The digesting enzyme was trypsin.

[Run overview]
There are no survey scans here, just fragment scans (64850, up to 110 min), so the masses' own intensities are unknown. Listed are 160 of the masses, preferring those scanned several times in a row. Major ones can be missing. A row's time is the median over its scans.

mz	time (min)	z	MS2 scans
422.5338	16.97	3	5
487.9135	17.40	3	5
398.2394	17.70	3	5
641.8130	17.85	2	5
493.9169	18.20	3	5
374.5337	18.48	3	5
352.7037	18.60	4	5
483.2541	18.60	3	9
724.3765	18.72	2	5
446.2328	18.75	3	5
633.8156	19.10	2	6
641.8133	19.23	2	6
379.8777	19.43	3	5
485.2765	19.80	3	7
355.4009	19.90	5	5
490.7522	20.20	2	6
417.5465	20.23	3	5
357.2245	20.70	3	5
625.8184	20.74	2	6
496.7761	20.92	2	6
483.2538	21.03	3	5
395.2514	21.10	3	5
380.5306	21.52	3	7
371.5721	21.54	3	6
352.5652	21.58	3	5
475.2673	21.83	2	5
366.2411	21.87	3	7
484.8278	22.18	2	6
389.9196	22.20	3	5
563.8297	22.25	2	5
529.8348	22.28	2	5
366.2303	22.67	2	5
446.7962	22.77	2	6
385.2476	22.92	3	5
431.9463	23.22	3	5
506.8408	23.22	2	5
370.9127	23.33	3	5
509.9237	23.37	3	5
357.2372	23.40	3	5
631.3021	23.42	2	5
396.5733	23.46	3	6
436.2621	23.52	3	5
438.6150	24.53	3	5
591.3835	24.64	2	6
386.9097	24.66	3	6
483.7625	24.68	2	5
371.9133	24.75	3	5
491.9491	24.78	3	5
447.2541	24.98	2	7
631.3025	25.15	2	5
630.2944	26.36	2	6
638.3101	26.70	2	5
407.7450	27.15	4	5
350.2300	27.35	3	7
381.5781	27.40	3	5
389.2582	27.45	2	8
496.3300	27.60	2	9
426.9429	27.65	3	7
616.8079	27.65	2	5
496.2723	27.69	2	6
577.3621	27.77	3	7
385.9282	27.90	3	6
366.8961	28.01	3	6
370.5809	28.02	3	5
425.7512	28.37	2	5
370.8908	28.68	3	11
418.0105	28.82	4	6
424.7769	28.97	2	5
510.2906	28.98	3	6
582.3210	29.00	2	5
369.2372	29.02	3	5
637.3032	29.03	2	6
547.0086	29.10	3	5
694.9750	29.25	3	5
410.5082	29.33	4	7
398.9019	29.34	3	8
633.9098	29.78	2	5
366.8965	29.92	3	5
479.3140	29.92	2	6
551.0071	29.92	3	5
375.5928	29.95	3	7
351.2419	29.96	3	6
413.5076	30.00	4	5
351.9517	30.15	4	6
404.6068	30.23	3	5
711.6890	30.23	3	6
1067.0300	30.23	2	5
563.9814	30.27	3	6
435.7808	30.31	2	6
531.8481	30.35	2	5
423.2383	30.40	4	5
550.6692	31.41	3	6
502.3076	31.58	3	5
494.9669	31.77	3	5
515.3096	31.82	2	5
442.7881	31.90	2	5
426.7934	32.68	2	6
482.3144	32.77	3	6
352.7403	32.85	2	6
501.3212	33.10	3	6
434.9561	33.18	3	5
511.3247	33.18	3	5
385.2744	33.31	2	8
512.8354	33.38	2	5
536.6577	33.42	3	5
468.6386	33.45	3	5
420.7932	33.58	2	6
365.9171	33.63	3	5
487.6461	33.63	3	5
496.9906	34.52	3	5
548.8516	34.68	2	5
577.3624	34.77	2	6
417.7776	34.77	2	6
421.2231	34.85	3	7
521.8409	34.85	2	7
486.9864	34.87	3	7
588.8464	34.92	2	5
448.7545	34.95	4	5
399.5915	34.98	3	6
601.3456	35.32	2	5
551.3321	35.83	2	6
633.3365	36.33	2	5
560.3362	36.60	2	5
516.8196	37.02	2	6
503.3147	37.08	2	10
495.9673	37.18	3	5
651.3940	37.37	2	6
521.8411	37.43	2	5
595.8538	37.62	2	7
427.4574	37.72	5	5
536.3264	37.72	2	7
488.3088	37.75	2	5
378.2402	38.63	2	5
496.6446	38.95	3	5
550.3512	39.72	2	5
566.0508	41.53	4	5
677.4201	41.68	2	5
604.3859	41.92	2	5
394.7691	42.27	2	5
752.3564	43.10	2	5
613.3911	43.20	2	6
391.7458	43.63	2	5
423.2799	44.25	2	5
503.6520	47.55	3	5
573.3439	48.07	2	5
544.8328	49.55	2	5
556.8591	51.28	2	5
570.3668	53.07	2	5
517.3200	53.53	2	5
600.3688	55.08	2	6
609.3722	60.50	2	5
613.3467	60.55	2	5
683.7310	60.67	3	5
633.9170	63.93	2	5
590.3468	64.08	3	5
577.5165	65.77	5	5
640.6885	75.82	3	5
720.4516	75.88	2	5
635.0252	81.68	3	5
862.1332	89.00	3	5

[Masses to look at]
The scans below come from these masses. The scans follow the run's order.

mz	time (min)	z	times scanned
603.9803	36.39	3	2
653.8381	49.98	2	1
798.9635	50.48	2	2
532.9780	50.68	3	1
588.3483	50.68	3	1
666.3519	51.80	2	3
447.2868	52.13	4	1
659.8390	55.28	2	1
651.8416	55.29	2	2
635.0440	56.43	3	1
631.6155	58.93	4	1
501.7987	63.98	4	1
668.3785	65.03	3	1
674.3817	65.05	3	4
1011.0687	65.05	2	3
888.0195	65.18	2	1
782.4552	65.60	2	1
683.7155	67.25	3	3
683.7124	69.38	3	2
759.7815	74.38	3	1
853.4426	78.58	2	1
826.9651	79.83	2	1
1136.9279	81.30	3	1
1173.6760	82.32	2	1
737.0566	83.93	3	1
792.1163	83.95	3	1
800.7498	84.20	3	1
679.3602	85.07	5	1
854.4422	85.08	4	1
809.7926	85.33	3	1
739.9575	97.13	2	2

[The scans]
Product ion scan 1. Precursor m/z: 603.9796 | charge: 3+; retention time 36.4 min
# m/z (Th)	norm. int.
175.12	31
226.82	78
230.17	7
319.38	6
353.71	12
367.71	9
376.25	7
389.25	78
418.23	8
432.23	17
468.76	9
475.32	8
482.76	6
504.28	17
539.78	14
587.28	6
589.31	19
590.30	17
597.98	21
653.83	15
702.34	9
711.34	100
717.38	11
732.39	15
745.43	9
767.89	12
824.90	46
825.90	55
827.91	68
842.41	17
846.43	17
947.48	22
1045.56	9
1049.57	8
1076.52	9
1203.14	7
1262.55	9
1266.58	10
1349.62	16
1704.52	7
Rank 1: (+304.21)-RGSEETNEVDLTR (prob. 99%)
Peak annotations: {"711.34": "b10++", "389.25": "y3", "175.12": "y1", "947.48": "y8", "597.98": "p-H2O+++", "432.23": "b5++", "504.28": "y4", "846.43": "y7", "1349.62": "y12", "653.83": "b9++", "732.39": "y6", "539.78": "b7++", "767.89": "b11++", "717.38": "b4-NH3", "1076.52": "y9", "702.34": "b10-H2O++", "367.71": "b4++", "482.76": "b6++"}

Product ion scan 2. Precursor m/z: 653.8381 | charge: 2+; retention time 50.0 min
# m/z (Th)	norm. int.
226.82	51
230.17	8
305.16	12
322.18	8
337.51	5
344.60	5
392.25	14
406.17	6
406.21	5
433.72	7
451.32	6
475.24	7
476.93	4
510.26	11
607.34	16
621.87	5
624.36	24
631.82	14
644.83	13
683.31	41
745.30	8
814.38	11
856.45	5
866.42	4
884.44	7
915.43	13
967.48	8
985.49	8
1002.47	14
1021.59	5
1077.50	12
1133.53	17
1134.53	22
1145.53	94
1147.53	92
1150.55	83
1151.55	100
Rank 1: (+304.21)-STNW(+3.99)STFR (prob. 90%)
Peak annotations: {"683.31": "y5-NH3", "607.34": "b3", "392.25": "b1", "915.43": "y7", "644.83": "p-H2O++", "305.16": "y2-NH3", "510.26": "y4", "814.38": "y6", "967.48": "b6-H2O", "985.49": "b6", "322.18": "y2", "884.44": "b5", "406.17": "TNW(+3.99) internal", "856.45": "a5", "406.21": "y3-NH3", "866.42": "b5-H2O"}

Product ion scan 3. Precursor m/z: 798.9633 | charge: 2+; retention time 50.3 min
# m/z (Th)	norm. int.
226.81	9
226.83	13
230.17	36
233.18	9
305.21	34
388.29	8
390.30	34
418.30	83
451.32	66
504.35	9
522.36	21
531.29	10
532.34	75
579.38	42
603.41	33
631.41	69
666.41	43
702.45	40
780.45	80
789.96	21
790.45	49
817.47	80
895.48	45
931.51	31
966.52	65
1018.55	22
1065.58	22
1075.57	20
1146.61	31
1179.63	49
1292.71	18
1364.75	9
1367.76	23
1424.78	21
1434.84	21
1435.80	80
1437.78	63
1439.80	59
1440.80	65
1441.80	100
Rank 1: (+304.21)-LNVADNSGAK(+304.21) (prob. 99%)
Peak annotations: {"418.30": "b1", "817.47": "b5", "780.45": "y5", "532.34": "b2", "631.41": "b3", "451.32": "y1", "966.52": "y7", "1179.63": "y9", "790.45": "p-NH3++", "895.48": "y6", "666.41": "y4", "579.38": "y3", "702.45": "b4", "305.21": "tag ion", "390.30": "a1", "603.41": "a3", "931.51": "b6", "1146.61": "b9", "1065.58": "y8", "1018.55": "b7", "789.96": "p-H2O++", "522.36": "y2", "1075.57": "b8", "504.35": "a2"}

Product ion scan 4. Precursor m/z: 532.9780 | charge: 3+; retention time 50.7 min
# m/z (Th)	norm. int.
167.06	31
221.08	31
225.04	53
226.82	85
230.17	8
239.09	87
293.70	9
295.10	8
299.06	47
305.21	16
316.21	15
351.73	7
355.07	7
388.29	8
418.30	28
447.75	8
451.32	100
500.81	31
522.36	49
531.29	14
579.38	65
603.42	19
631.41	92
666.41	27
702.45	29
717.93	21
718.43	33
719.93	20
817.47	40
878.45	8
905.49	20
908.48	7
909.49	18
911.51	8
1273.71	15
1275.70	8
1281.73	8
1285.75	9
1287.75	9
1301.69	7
The same neutral mass as scan 3, at another charge and at about the same time. The peaks in common include scan 3's b1, b3, b4, b5, y1, y2, y3 and y4.
Rank 1: (+304.21)-LNVADNSGAK(+304.21) (prob. 99%)
Peak annotations: {"451.32": "y1", "631.41": "b3", "579.38": "y3", "522.36": "y2", "817.47": "b5", "702.45": "b4", "418.30": "b1", "666.41": "y4", "603.42": "a3", "305.21": "tag ion", "878.45": "y6-NH3"}

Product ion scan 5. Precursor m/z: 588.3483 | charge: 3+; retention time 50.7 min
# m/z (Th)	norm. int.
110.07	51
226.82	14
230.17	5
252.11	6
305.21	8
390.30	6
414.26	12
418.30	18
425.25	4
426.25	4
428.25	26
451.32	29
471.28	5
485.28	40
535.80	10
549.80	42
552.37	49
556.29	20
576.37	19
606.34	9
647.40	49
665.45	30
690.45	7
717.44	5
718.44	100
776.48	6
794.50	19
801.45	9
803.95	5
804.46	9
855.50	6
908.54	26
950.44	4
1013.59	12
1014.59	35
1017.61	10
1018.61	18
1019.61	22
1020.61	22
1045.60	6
Rank 1: (+304.21)-ISAAAHNELTK(+304.21) (prob. 99%)
Peak annotations: {"718.44": "b5", "110.07": "H immonium", "647.40": "b4", "552.37": "y2", "549.80": "b8++", "485.28": "b7++", "665.45": "y3", "451.32": "y1", "428.25": "b6++", "908.54": "y5", "794.50": "y4", "576.37": "b3", "418.30": "b1", "606.34": "b9++", "305.21": "tag ion", "690.45": "a5", "776.48": "y4-H2O", "252.11": "HN internal", "390.30": "a1", "1045.60": "y6", "855.50": "b6"}

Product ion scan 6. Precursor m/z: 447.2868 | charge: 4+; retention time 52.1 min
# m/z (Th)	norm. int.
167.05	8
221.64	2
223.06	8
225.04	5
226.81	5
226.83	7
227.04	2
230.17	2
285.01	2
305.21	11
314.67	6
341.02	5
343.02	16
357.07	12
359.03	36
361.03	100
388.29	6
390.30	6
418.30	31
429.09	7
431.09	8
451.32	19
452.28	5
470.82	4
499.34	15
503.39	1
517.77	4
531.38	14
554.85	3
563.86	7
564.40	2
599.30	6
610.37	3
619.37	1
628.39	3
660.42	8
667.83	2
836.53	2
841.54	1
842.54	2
Rank 1: (+304.21)-IIEEGGK(+304.21)K(+304.21) (prob. 99%)
Peak annotations: {"418.30": "b1", "451.32": "y1", "499.34": "y4++", "531.38": "b2", "305.21": "tag ion", "660.42": "b3", "563.86": "y5++", "390.30": "a1", "470.82": "y3++", "554.85": "y5-H2O++", "619.37": "y6-H2O++", "503.39": "a2"}

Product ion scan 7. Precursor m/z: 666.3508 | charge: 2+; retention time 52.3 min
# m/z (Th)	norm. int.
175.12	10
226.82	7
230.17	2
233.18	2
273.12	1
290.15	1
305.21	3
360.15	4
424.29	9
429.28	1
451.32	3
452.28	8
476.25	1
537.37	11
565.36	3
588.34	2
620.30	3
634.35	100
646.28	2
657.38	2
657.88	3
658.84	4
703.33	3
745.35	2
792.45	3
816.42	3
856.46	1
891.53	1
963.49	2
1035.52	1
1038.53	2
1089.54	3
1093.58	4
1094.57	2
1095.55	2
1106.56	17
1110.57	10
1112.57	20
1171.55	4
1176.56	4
Rank 1: (+304.21)-FIM(+15.99)GSVSDR (prob. 99%)
Peak annotations: {"634.35": "p-CH4SO++", "537.37": "a2", "175.12": "y1", "424.29": "a1", "452.28": "b1", "1093.58": "b8-CH4SO", "360.15": "y3-NH3", "565.36": "b2", "816.42": "y8-CH4SO", "620.30": "y6", "305.21": "tag ion", "703.33": "y7-CH4SO", "792.45": "b5-CH4SO", "856.46": "b5", "273.12": "y2-NH3", "290.15": "y2", "891.53": "b6-CH4SO", "476.25": "y4"}

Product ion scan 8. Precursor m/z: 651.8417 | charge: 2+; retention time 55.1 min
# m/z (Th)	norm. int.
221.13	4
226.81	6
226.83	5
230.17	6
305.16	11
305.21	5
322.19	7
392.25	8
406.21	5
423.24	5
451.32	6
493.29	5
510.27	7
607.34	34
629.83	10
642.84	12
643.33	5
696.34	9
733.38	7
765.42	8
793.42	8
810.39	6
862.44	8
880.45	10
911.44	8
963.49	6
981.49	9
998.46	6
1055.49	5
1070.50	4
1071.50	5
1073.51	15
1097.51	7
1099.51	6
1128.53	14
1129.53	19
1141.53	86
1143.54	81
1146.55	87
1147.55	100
Against scan 2, this peptide measures about 3.99 Da lighter. Shared peaks include that scan's b1, b3, y2 and y4. Moved by the same mass: that scan's b5 to 880.45, b6 to 981.49, y6 to 810.39, y7 to 911.44.
Rank 1: (+304.21)-STNWSTFR (prob. 99%)
Peak annotations: {"607.34": "b3", "642.84": "p-H2O++", "305.16": "y2-NH3", "880.45": "b5", "981.49": "b6", "696.34": "y5", "911.44": "y7", "392.25": "b1", "765.42": "a4", "793.42": "b4", "862.44": "b5-H2O", "322.19": "y2", "510.27": "y4", "963.49": "b6-H2O", "810.39": "y6", "493.29": "b2", "643.33": "p-NH3++", "406.21": "y3-NH3", "423.24": "y3", "305.21": "tag ion"}

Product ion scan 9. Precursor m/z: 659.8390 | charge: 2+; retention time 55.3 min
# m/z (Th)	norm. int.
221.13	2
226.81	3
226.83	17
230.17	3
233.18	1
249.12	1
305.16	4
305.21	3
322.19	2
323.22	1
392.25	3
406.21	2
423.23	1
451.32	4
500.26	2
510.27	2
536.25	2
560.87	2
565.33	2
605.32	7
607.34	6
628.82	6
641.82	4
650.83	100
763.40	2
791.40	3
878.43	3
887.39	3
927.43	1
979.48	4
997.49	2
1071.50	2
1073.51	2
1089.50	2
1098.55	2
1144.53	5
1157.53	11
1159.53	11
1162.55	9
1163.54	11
Relative to scan 8, this peptide measures about 15.99 Da heavier. Recurring here: that scan's b1, b3, y2, y3 and y4. Moved by the same mass: that scan's b6 to 997.49, y7 to 927.43.
Rank 1: (+304.21)-STNW(+15.99)STFR (prob. 90%)
Peak annotations: {"650.83": "p-H2O++", "607.34": "b3", "305.16": "y2-NH3", "979.48": "b6-H2O", "791.40": "b4-H2O", "392.25": "b1", "305.21": "tag ion", "878.43": "b5-H2O", "322.19": "y2", "406.21": "y3-NH3", "510.27": "y4", "221.13": "TF-CO internal", "997.49": "b6", "249.12": "TF internal", "927.43": "y7", "423.23": "y3"}

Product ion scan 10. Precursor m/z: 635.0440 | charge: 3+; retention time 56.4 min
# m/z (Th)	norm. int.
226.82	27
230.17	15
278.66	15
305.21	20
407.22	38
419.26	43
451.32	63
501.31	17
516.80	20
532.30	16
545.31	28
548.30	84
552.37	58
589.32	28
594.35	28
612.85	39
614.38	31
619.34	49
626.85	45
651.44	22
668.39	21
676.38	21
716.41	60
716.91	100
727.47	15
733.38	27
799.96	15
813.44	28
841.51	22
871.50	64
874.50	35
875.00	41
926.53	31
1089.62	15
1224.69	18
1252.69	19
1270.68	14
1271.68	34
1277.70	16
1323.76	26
Rank 1: (+304.21)-RILESEGYVTK(+304.21) (prob. 99%)
Peak annotations: {"451.32": "y1", "552.37": "y2", "626.85": "b8++", "545.31": "b7++", "651.44": "y3", "676.38": "b9++", "516.80": "b6++", "305.21": "tag ion", "1252.69": "b8", "1224.69": "a8", "1089.62": "b7"}

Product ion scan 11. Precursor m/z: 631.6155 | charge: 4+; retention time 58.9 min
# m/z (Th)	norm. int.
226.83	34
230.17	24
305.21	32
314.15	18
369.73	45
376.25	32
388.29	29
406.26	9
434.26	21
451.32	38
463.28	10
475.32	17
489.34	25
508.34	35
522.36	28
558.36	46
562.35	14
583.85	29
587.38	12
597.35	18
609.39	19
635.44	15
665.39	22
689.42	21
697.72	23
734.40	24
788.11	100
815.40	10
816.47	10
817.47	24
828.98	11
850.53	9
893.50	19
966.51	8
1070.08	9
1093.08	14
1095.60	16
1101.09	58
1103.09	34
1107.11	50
Rank 1: (+304.21)-TGVGDK(+304.21)YVVEEMRK(+304.21) (prob. 99%)
Peak annotations: {"369.73": "y3++", "451.32": "y1", "305.21": "tag ion", "583.85": "b6++", "734.40": "b5", "665.39": "b7++", "434.26": "y4++", "893.50": "b11++", "597.35": "y9+++", "562.35": "b3", "828.98": "b10++", "463.28": "b2", "406.26": "b1"}

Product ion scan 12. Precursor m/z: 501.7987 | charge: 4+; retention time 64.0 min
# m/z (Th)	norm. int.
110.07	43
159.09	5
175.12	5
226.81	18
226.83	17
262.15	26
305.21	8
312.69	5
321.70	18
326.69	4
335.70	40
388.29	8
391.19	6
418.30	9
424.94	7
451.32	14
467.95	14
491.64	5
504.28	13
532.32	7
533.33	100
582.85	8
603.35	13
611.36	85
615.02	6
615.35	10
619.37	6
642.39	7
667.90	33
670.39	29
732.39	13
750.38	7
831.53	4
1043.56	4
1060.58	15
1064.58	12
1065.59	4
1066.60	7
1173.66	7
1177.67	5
Rank 1: (+304.21)-LDHLGK(+304.21)EVLESR (prob. 99%)
Peak annotations: {"533.33": "b2", "611.36": "y8++", "110.07": "H immonium", "335.70": "b3++", "667.90": "y9++", "670.39": "b3", "262.15": "y2", "467.95": "b7+++", "504.28": "y4", "732.39": "y6", "603.35": "y5", "418.30": "b1", "305.21": "tag ion", "582.85": "y7++", "642.39": "a3", "424.94": "b6+++", "391.19": "y3", "619.37": "GK(+304.21)E internal", "175.12": "y1", "326.69": "b3-H2O++"}

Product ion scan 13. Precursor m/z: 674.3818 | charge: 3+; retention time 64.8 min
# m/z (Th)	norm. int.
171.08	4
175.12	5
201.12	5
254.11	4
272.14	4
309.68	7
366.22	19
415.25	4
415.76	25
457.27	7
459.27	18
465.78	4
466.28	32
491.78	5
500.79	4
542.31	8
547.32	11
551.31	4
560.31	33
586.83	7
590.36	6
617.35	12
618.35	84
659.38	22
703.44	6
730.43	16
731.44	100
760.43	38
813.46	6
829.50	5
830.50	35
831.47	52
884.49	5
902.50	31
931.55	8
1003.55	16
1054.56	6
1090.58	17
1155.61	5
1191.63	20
Rank 1: (+304.21)-QGGALVTSTAATVTGINR (prob. 99%)
Peak annotations: {"731.44": "b5", "618.35": "b4", "831.47": "y8", "760.43": "y7", "830.50": "b6", "560.31": "y5", "902.50": "y9", "659.38": "y6", "1191.63": "y12", "459.27": "y4", "1090.58": "y11", "1003.55": "y10", "547.32": "b3", "931.55": "b7", "542.31": "y5-H2O", "703.44": "a5", "813.46": "y8-H2O", "590.36": "a4", "201.12": "VT internal", "884.49": "y9-H2O", "175.12": "y1", "272.14": "y2-NH3"}

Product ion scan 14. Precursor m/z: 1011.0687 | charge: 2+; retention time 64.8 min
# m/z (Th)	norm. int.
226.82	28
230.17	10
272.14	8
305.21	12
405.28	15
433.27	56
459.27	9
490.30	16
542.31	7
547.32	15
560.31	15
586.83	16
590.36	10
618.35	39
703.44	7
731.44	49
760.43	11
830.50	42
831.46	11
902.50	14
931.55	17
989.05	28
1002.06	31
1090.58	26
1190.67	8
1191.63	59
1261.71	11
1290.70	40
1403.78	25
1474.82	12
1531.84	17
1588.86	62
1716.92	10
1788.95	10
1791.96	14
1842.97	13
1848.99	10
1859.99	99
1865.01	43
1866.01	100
The same neutral mass as scan 13, at another charge and at about the same time. Shared peaks include scan 13's b7, y4, y5, y7, y8, y9, y11 and y12.
Rank 1: (+304.21)-QGGALVTSTAATVTGINR (prob. 99%)
Peak annotations: {"1588.86": "y17", "1191.63": "y12", "433.27": "b1", "731.44": "b5", "830.50": "b6", "1290.70": "y13", "618.35": "b4", "1002.06": "p-H2O++", "1090.58": "y11", "1403.78": "y14", "931.55": "b7", "1531.84": "y16", "490.30": "b2", "560.31": "y5", "547.32": "b3", "405.28": "a1", "902.50": "y9", "305.21": "tag ion", "1474.82": "y15", "1261.71": "b11", "760.43": "y7", "831.46": "y8", "590.36": "a4", "459.27": "y4", "272.14": "y2-NH3", "1190.67": "b10", "703.44": "a5"}

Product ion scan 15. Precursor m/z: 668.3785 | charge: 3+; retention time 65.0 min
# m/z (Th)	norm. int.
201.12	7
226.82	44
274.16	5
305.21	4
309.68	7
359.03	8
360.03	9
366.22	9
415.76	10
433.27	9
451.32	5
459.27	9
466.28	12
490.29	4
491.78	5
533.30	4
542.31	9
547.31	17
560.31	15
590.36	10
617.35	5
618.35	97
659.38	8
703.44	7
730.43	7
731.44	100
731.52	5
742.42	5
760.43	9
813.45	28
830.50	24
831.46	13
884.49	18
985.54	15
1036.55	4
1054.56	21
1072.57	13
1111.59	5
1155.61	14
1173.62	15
Rank 1: unidentified

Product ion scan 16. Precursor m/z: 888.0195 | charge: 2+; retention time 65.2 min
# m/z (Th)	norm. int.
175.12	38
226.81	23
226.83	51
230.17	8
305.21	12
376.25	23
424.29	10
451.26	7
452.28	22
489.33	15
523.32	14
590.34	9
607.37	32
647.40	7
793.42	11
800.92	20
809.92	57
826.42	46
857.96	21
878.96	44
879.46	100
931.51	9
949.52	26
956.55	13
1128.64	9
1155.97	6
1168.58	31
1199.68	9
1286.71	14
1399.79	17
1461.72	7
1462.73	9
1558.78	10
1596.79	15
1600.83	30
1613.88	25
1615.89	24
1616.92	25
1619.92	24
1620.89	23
Rank 1: (+304.21)-AISATAPTTAGQLLR (prob. 90%)
Peak annotations: {"175.12": "y1", "376.25": "b1", "1399.79": "y14", "489.33": "b2", "1286.71": "y13", "956.55": "y9", "305.21": "tag ion", "1199.68": "y12", "1128.64": "y11", "647.40": "b4"}
Looks chimeric with: (+304.21)-FATSDLNDLYRR/2 at m/z 887.97, with b2 523.32, y4 607.37, b5 826.42, y7 949.52, b8 1168.58, b11 1600.83

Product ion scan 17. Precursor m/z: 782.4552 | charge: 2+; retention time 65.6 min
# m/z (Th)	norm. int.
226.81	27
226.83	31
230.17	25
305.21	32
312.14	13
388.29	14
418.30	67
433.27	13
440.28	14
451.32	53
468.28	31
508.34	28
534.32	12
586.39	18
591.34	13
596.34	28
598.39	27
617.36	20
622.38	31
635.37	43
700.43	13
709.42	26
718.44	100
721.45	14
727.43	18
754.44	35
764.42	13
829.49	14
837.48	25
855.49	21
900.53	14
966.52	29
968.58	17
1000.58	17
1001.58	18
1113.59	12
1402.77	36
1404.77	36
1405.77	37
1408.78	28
Rank 1: (+304.21)-YQLQEFK(+304.21) (prob. 99%)
Peak annotations: {"451.32": "y1", "305.21": "tag ion", "468.28": "b1", "966.52": "b5", "596.34": "b2", "598.39": "y2", "709.42": "b3", "837.48": "b4", "855.49": "y4", "727.43": "y3", "968.58": "y5", "440.28": "a1", "1113.59": "b6"}
Looks chimeric with: (+304.21)-LPAGGQATPMTYEVNGK(+304.21)/3 at m/z 781.43, with y2 508.34, b3 586.39, y3 622.38, b5 700.43, y4 721.45, b8 1000.58

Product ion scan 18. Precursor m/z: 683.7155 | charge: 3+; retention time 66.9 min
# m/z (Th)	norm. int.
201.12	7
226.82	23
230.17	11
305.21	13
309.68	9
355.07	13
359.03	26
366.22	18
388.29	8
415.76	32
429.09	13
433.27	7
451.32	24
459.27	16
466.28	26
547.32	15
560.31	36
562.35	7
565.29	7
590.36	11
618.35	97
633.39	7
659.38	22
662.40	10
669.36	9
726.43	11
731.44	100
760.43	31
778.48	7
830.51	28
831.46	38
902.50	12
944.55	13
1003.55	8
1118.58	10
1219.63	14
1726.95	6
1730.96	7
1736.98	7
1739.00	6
Relative to scan 13, this peptide measures about 28.00 Da heavier. Shared peaks include that scan's b6, y4, y5, y6, y7, y8, y9 and y10. Moved by the same mass: scan 13's y11 to 1118.58, y12 to 1219.63.
Rank 1: (+304.21)-QGGALVTS(+27.99)TAATVTGINR (prob. 85%); or something else (prob. 15%)
Peak annotations: {"731.44": "b5", "618.35": "b4", "831.46": "y8", "560.31": "y5", "760.43": "y7", "830.51": "b6", "659.38": "y6", "459.27": "y4", "547.32": "b3", "1219.63": "y12", "305.21": "tag ion", "902.50": "y9", "590.36": "a4", "1118.58": "y11", "1003.55": "y10", "201.12": "VT internal", "433.27": "b1"}

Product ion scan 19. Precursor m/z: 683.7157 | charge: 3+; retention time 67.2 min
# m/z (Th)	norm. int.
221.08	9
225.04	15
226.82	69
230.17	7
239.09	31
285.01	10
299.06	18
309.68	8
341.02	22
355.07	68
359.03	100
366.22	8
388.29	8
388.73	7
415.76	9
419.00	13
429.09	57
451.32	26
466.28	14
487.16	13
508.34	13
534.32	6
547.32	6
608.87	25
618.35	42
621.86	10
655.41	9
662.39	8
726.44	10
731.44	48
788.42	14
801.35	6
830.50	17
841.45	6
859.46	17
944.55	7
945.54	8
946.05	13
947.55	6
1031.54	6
Rank 1: (+304.21)-QGGALVTSTAAT(+27.99)VTGINR (prob. 20%); or (+304.21)-QGGALVTSTAATVT(+27.99)GINR (prob. 20%); or something else (prob. 60%)
Peak annotations (best match): {"731.44": "b5", "618.35": "b4", "859.46": "y8", "830.50": "b6", "788.42": "y7", "1031.54": "y10", "841.45": "y8-H2O", "547.32": "b3"}

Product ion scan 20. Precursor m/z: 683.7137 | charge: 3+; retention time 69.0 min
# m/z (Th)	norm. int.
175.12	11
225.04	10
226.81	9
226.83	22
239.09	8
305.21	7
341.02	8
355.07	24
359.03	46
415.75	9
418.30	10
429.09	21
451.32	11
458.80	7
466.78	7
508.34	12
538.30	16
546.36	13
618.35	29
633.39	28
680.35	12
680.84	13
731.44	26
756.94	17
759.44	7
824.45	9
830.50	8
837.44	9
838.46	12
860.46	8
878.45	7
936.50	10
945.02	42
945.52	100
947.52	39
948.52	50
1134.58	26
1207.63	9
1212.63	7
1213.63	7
Rank 1: (+304.21)-QGGALVTS(+27.99)TAATVTGINR (prob. 10%); or (+304.21)-QGGALVTSTAAT(+27.99)VTGINR (prob. 10%); or (+304.21)-QGGALVTSTAATVT(+27.99)GINR (prob. 10%); or (+304.21)-QGGALVTST(+27.99)AATVTGINR (prob. 5%); or something else (prob. 65%)
Peak annotations (best match): {"618.35": "b4", "731.44": "b5", "175.12": "y1", "830.50": "b6", "305.21": "tag ion"}

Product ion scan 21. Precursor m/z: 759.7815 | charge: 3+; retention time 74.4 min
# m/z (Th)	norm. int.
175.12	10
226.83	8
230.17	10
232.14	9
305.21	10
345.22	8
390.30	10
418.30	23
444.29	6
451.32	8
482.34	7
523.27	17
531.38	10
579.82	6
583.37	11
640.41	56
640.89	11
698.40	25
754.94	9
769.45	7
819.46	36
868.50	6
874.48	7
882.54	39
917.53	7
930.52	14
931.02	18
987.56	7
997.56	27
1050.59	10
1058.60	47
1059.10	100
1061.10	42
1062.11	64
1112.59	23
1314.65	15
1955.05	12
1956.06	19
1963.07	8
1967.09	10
Rank 1: (+304.21)-ILK(+304.21)SDDDLEPVVIGR (prob. 99%)
Peak annotations: {"640.41": "y6", "882.54": "y8", "819.46": "b9++", "997.56": "y9", "698.40": "b7++", "418.30": "b1", "1112.59": "y10", "931.02": "y14++ isotope", "1314.65": "y12", "930.52": "y14++", "583.37": "b5++", "640.89": "b6++", "390.30": "a1", "531.38": "b2", "305.21": "tag ion", "175.12": "y1", "232.14": "y2", "754.94": "b8++", "345.22": "y3", "917.53": "b11++", "769.45": "y7", "482.34": "b3++", "444.29": "y4"}

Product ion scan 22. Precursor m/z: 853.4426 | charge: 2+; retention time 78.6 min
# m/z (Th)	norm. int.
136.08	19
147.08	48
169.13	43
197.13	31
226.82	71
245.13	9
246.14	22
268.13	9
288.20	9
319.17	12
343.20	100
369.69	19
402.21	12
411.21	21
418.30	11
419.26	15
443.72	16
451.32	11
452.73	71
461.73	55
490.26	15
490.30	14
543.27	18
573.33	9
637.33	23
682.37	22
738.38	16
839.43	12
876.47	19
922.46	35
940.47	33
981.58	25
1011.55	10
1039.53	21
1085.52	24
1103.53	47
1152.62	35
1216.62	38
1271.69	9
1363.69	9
Rank 1: (+304.21)-NAM(+15.99)TTTYLFPVQ (prob. 99%)
Peak annotations: {"343.20": "y3", "147.08": "y1", "1103.53": "b7", "169.13": "PV-CO internal", "1216.62": "b8", "922.46": "b6-H2O", "1152.62": "b8-CH4SO", "940.47": "b6", "197.13": "PV internal", "1085.52": "b7-H2O", "637.33": "b3", "246.14": "y2", "1039.53": "b7-CH4SO", "136.08": "Y immonium", "876.47": "b6-CH4SO", "738.38": "b4", "419.26": "b1", "490.26": "y4", "490.30": "b2", "839.43": "b5", "245.13": "FP internal", "1363.69": "b9", "573.33": "b3-CH4SO"}

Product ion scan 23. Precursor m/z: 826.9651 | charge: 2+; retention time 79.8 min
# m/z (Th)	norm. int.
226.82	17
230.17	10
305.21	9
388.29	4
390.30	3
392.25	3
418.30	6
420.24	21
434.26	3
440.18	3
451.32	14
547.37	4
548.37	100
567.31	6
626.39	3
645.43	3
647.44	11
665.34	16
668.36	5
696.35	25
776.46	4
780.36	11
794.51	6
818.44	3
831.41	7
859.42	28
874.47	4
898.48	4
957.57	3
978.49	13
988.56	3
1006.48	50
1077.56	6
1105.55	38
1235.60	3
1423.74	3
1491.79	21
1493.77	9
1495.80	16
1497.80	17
Rank 1: (+304.21)-DFEYFVPK(+304.21) (prob. 99%)
Peak annotations: {"548.37": "y2", "1006.48": "b5", "1105.55": "b6", "859.42": "b4", "696.35": "b3", "420.24": "b1", "451.32": "y1", "978.49": "a5", "647.44": "y3", "305.21": "tag ion", "831.41": "a4", "567.31": "b2", "794.51": "y4", "1077.56": "a6", "668.36": "a3", "440.18": "FEY internal", "957.57": "y5", "818.44": "p-NH3++"}
Looks chimeric with: (+304.21)-INLLDDNQFTR/2 at m/z 826.95, with b3 645.43, y5 665.34, y6 780.36, b6 988.56, y10 1235.60

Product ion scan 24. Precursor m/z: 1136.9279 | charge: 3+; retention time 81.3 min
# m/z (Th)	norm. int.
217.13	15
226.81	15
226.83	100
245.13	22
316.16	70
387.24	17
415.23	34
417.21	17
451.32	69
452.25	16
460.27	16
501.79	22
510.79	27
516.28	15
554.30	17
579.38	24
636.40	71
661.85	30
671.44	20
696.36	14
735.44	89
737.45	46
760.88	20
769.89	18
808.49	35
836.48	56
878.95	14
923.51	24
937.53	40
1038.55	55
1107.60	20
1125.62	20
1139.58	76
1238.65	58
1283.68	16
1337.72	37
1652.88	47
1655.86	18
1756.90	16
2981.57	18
Rank 1: (+304.21)-M(+15.99)VAITTTSGTGSEVTPFAVVTDDATGQK(+304.21) (prob. 80%); or (+304.21)-M(+15.99)IAVTTTSGTGSEVTPFAVVTDDATGQK(+304.21) (prob. 10%)
Peak annotations (best match): {"735.44": "b4", "1139.58": "y8", "636.40": "y3", "316.16": "PFA internal", "451.32": "y1", "1238.65": "y9", "836.48": "b5", "1038.55": "y7", "1652.88": "y13", "737.45": "y4", "937.53": "b6", "1337.72": "y10", "808.49": "y5", "415.23": "PFAV internal", "579.38": "y2", "923.51": "y6", "245.13": "PF internal", "1125.62": "b8", "671.44": "b4-CH4SO", "1107.60": "b8-H2O", "1655.86": "b14", "417.21": "TPFA internal", "1756.90": "b15", "1283.68": "b10", "452.25": "b1", "217.13": "PF-CO internal"}

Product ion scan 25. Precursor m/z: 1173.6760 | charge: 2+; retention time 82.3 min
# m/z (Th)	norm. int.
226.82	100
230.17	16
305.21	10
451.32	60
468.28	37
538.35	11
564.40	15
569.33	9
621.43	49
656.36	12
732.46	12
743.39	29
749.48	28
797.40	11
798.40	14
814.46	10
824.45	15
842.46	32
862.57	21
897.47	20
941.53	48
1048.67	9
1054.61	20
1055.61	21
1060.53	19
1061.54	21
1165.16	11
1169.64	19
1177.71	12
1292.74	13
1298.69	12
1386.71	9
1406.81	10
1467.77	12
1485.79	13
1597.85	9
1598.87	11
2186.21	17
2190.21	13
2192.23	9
Rank 1: (+304.21)-YTSSVVIDESVIQGIK(+304.21) (prob. 99%)
Peak annotations: {"451.32": "y1", "621.43": "y3", "941.53": "b6", "468.28": "b1", "842.46": "b5", "743.39": "b4", "749.48": "y4", "862.57": "y5", "1055.61": "b7 isotope", "1054.61": "b7", "1169.64": "b8", "564.40": "y2", "824.45": "b5-H2O", "1292.74": "y9", "1298.69": "b9", "656.36": "b3", "732.46": "y4-NH3", "1177.71": "y8", "1165.16": "p-NH3++", "1598.87": "b12 isotope", "305.21": "tag ion", "814.46": "a5", "1048.67": "y7", "1597.85": "b12", "569.33": "b2"}

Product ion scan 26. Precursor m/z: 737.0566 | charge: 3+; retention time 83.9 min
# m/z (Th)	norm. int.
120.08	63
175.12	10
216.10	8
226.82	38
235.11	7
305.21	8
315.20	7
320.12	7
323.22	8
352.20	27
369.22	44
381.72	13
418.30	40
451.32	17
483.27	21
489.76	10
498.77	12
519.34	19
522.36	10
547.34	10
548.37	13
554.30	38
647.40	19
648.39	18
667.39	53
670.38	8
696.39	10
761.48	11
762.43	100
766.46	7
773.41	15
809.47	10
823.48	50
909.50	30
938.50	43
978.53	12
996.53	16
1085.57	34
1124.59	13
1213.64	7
Rank 1: (+304.21)-LTQDFSQFDGVLANPPR (prob. 99%)
Peak annotations: {"762.43": "b4", "120.08": "F immonium", "667.39": "y6", "823.48": "y8", "369.22": "y3", "938.50": "y9", "418.30": "b1", "554.30": "y5", "1085.57": "y10", "909.50": "b5", "352.20": "y3-NH3", "483.27": "y4", "519.34": "b2", "647.40": "b3", "996.53": "b6", "1124.59": "b7", "978.53": "b6-H2O", "175.12": "y1", "216.10": "SQ internal", "305.21": "tag ion", "766.46": "y7", "235.11": "FS internal", "1213.64": "y11", "320.12": "FDG internal"}

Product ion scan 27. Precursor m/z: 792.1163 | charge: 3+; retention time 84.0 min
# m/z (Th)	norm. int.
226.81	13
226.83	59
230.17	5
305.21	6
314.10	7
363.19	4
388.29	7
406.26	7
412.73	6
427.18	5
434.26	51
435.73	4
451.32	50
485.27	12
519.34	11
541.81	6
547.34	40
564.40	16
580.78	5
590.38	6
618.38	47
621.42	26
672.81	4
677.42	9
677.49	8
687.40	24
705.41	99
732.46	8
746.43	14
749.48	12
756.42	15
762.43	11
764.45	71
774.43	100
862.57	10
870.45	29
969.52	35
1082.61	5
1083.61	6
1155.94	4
Rank 1: (+304.21)-YTS(+27.99)SVVIDESVIQGIK(+304.21) (prob. 30%); or (+304.21)-YTSS(+27.99)VVIDESVIQGIK(+304.21) (prob. 30%); or (+304.21)-YT(+27.99)SSVVIDESVIQGIK(+304.21) (prob. 20%)
Peak annotations (best match): {"451.32": "y1", "969.52": "b6", "870.45": "b5", "621.42": "y3", "564.40": "y2", "749.48": "y4", "862.57": "y5", "732.46": "y4-NH3", "305.21": "tag ion", "1083.61": "b7 isotope", "1082.61": "b7"}

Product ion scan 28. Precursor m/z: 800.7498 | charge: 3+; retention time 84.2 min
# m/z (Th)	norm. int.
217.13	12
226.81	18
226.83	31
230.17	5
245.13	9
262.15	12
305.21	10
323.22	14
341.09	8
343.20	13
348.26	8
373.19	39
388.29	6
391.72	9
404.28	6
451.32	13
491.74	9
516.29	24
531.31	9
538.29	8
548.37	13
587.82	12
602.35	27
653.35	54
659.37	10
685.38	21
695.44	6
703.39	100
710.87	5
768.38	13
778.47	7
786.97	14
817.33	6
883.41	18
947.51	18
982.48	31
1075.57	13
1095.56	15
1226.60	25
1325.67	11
Rank 1: (+304.21)-PEATPFQVMIVDDHPLMR (prob. 99%)
Peak annotations: {"703.39": "b4", "653.35": "y5", "373.19": "PFQ internal", "982.48": "y8", "602.35": "b3", "1226.60": "y10", "516.29": "y4", "685.38": "b4-H2O", "883.41": "y7", "947.51": "b6", "1095.56": "y9", "1075.57": "b7", "768.38": "y6", "217.13": "PF-CO internal", "1325.67": "y11", "305.21": "tag ion", "245.13": "PF internal", "531.31": "b2", "491.74": "y8++"}

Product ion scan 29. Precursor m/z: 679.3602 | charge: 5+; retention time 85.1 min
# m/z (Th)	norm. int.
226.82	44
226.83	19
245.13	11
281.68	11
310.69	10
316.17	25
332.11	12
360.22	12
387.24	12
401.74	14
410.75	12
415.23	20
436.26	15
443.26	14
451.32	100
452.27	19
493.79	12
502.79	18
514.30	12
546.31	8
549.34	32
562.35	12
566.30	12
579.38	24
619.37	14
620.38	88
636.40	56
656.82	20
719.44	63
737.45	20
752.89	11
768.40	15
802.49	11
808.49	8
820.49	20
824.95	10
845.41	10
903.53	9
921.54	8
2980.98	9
Rank 1: (+304.21)-MIAVTTTSGTGSEVTPFAVVTDDATGQK(+304.21) (prob. 90%)
Peak annotations: {"451.32": "y1", "620.38": "b3", "719.44": "b4", "636.40": "y3", "549.34": "b2", "316.17": "PFA internal", "579.38": "y2", "737.45": "y4", "820.49": "b5", "415.23": "PFAV internal", "436.26": "b1", "619.37": "y3-NH3", "332.11": "TDD internal", "562.35": "y2-NH3", "514.30": "PFAVV internal", "360.22": "y4-H2O++", "802.49": "b5-H2O", "281.68": "y2-NH3++", "245.13": "PF internal", "903.53": "b6-H2O", "921.54": "b6", "808.49": "y5"}

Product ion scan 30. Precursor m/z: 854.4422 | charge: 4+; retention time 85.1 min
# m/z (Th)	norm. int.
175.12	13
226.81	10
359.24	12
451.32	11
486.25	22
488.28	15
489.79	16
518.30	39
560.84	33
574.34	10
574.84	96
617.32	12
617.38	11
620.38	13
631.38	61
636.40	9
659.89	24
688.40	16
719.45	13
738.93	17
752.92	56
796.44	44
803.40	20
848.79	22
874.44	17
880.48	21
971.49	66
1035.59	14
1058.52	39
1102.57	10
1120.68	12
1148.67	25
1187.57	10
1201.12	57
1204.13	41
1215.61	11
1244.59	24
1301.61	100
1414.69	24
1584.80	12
Rank 1: (+304.21)-MIAVTTTSGTGSEVTPFAVVTDDATGQK(+304.21) with a sodium ion in place of a proton (+21.982 Da) (unlocalised) (prob. 40%); or something else (prob. 60%)
Peak annotations: {"620.38": "b3", "719.45": "b4", "451.32": "y1", "636.40": "y3"}

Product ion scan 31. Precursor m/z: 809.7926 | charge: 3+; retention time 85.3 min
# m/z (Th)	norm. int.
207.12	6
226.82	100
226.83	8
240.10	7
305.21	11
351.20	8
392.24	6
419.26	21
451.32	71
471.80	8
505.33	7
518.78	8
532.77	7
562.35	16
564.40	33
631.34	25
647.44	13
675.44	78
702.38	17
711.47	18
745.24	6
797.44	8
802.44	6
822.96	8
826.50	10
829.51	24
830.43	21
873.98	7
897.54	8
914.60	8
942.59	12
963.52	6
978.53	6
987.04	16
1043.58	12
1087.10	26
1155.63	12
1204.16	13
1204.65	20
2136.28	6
Rank 1: (+304.21)-SLGLPGLTTEQEADFIK(+304.21) (prob. 99%)
Peak annotations: {"675.44": "b4", "451.32": "y1", "564.40": "y2", "829.51": "b6", "711.47": "y3", "562.35": "b3", "647.44": "a4", "942.59": "b7", "305.21": "tag ion", "826.50": "y4", "897.54": "y5", "914.60": "a7", "505.33": "b2", "392.24": "b1"}

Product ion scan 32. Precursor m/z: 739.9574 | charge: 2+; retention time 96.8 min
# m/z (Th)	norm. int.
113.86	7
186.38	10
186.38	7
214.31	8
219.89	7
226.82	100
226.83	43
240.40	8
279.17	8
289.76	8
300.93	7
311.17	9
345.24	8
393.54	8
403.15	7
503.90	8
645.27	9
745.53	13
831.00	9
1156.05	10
Rank 1: none found

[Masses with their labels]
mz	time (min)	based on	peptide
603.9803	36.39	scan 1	(+304.21)-RGSEETNEVDLTR
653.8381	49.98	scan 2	(+304.21)-STNW(+3.99)STFR
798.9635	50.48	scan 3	(+304.21)-LNVADNSGAK(+304.21)
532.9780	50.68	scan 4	(+304.21)-LNVADNSGAK(+304.21)
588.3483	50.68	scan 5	(+304.21)-ISAAAHNELTK(+304.21)
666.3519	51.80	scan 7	(+304.21)-FIM(+15.99)GSVSDR
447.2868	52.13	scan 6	(+304.21)-IIEEGGK(+304.21)K(+304.21)
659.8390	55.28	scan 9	(+304.21)-STNW(+15.99)STFR
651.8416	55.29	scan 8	(+304.21)-STNWSTFR
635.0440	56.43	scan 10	(+304.21)-RILESEGYVTK(+304.21)
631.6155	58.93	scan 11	(+304.21)-TGVGDK(+304.21)YVVEEMRK(+304.21)
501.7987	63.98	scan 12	(+304.21)-LDHLGK(+304.21)EVLESR
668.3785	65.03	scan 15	no label
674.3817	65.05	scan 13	(+304.21)-QGGALVTSTAATVTGINR
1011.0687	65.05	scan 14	(+304.21)-QGGALVTSTAATVTGINR
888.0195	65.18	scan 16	(+304.21)-AISATAPTTAGQLLR
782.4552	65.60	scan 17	(+304.21)-YQLQEFK(+304.21)
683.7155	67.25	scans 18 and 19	(+304.21)-QGGALVTS(+27.99)TAATVTGINR
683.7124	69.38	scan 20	(+304.21)-QGGALVTS(+27.99)TAATVTGINR (only a guess)
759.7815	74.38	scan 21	(+304.21)-ILK(+304.21)SDDDLEPVVIGR
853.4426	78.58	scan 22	(+304.21)-NAM(+15.99)TTTYLFPVQ
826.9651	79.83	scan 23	(+304.21)-DFEYFVPK(+304.21)
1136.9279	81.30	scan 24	(+304.21)-M(+15.99)VAITTTSGTGSEVTPFAVVTDDATGQK(+304.21) (uncertain)
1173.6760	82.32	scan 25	(+304.21)-YTSSVVIDESVIQGIK(+304.21)
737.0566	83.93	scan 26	(+304.21)-LTQDFSQFDGVLANPPR
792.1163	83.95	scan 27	(+304.21)-YTS(+27.99)SVVIDESVIQGIK(+304.21) (site uncertain)
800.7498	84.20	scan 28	(+304.21)-PEATPFQVMIVDDHPLMR
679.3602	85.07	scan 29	(+304.21)-MIAVTTTSGTGSEVTPFAVVTDDATGQK(+304.21)
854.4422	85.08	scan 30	(+304.21)-MIAVTTTSGTGSEVTPFAVVTDDATGQK(+304.21) with a sodium ion in place of a proton (+21.982 Da) (unlocalised) (only a guess)
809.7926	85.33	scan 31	(+304.21)-SLGLPGLTTEQEADFIK(+304.21)
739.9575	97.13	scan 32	no label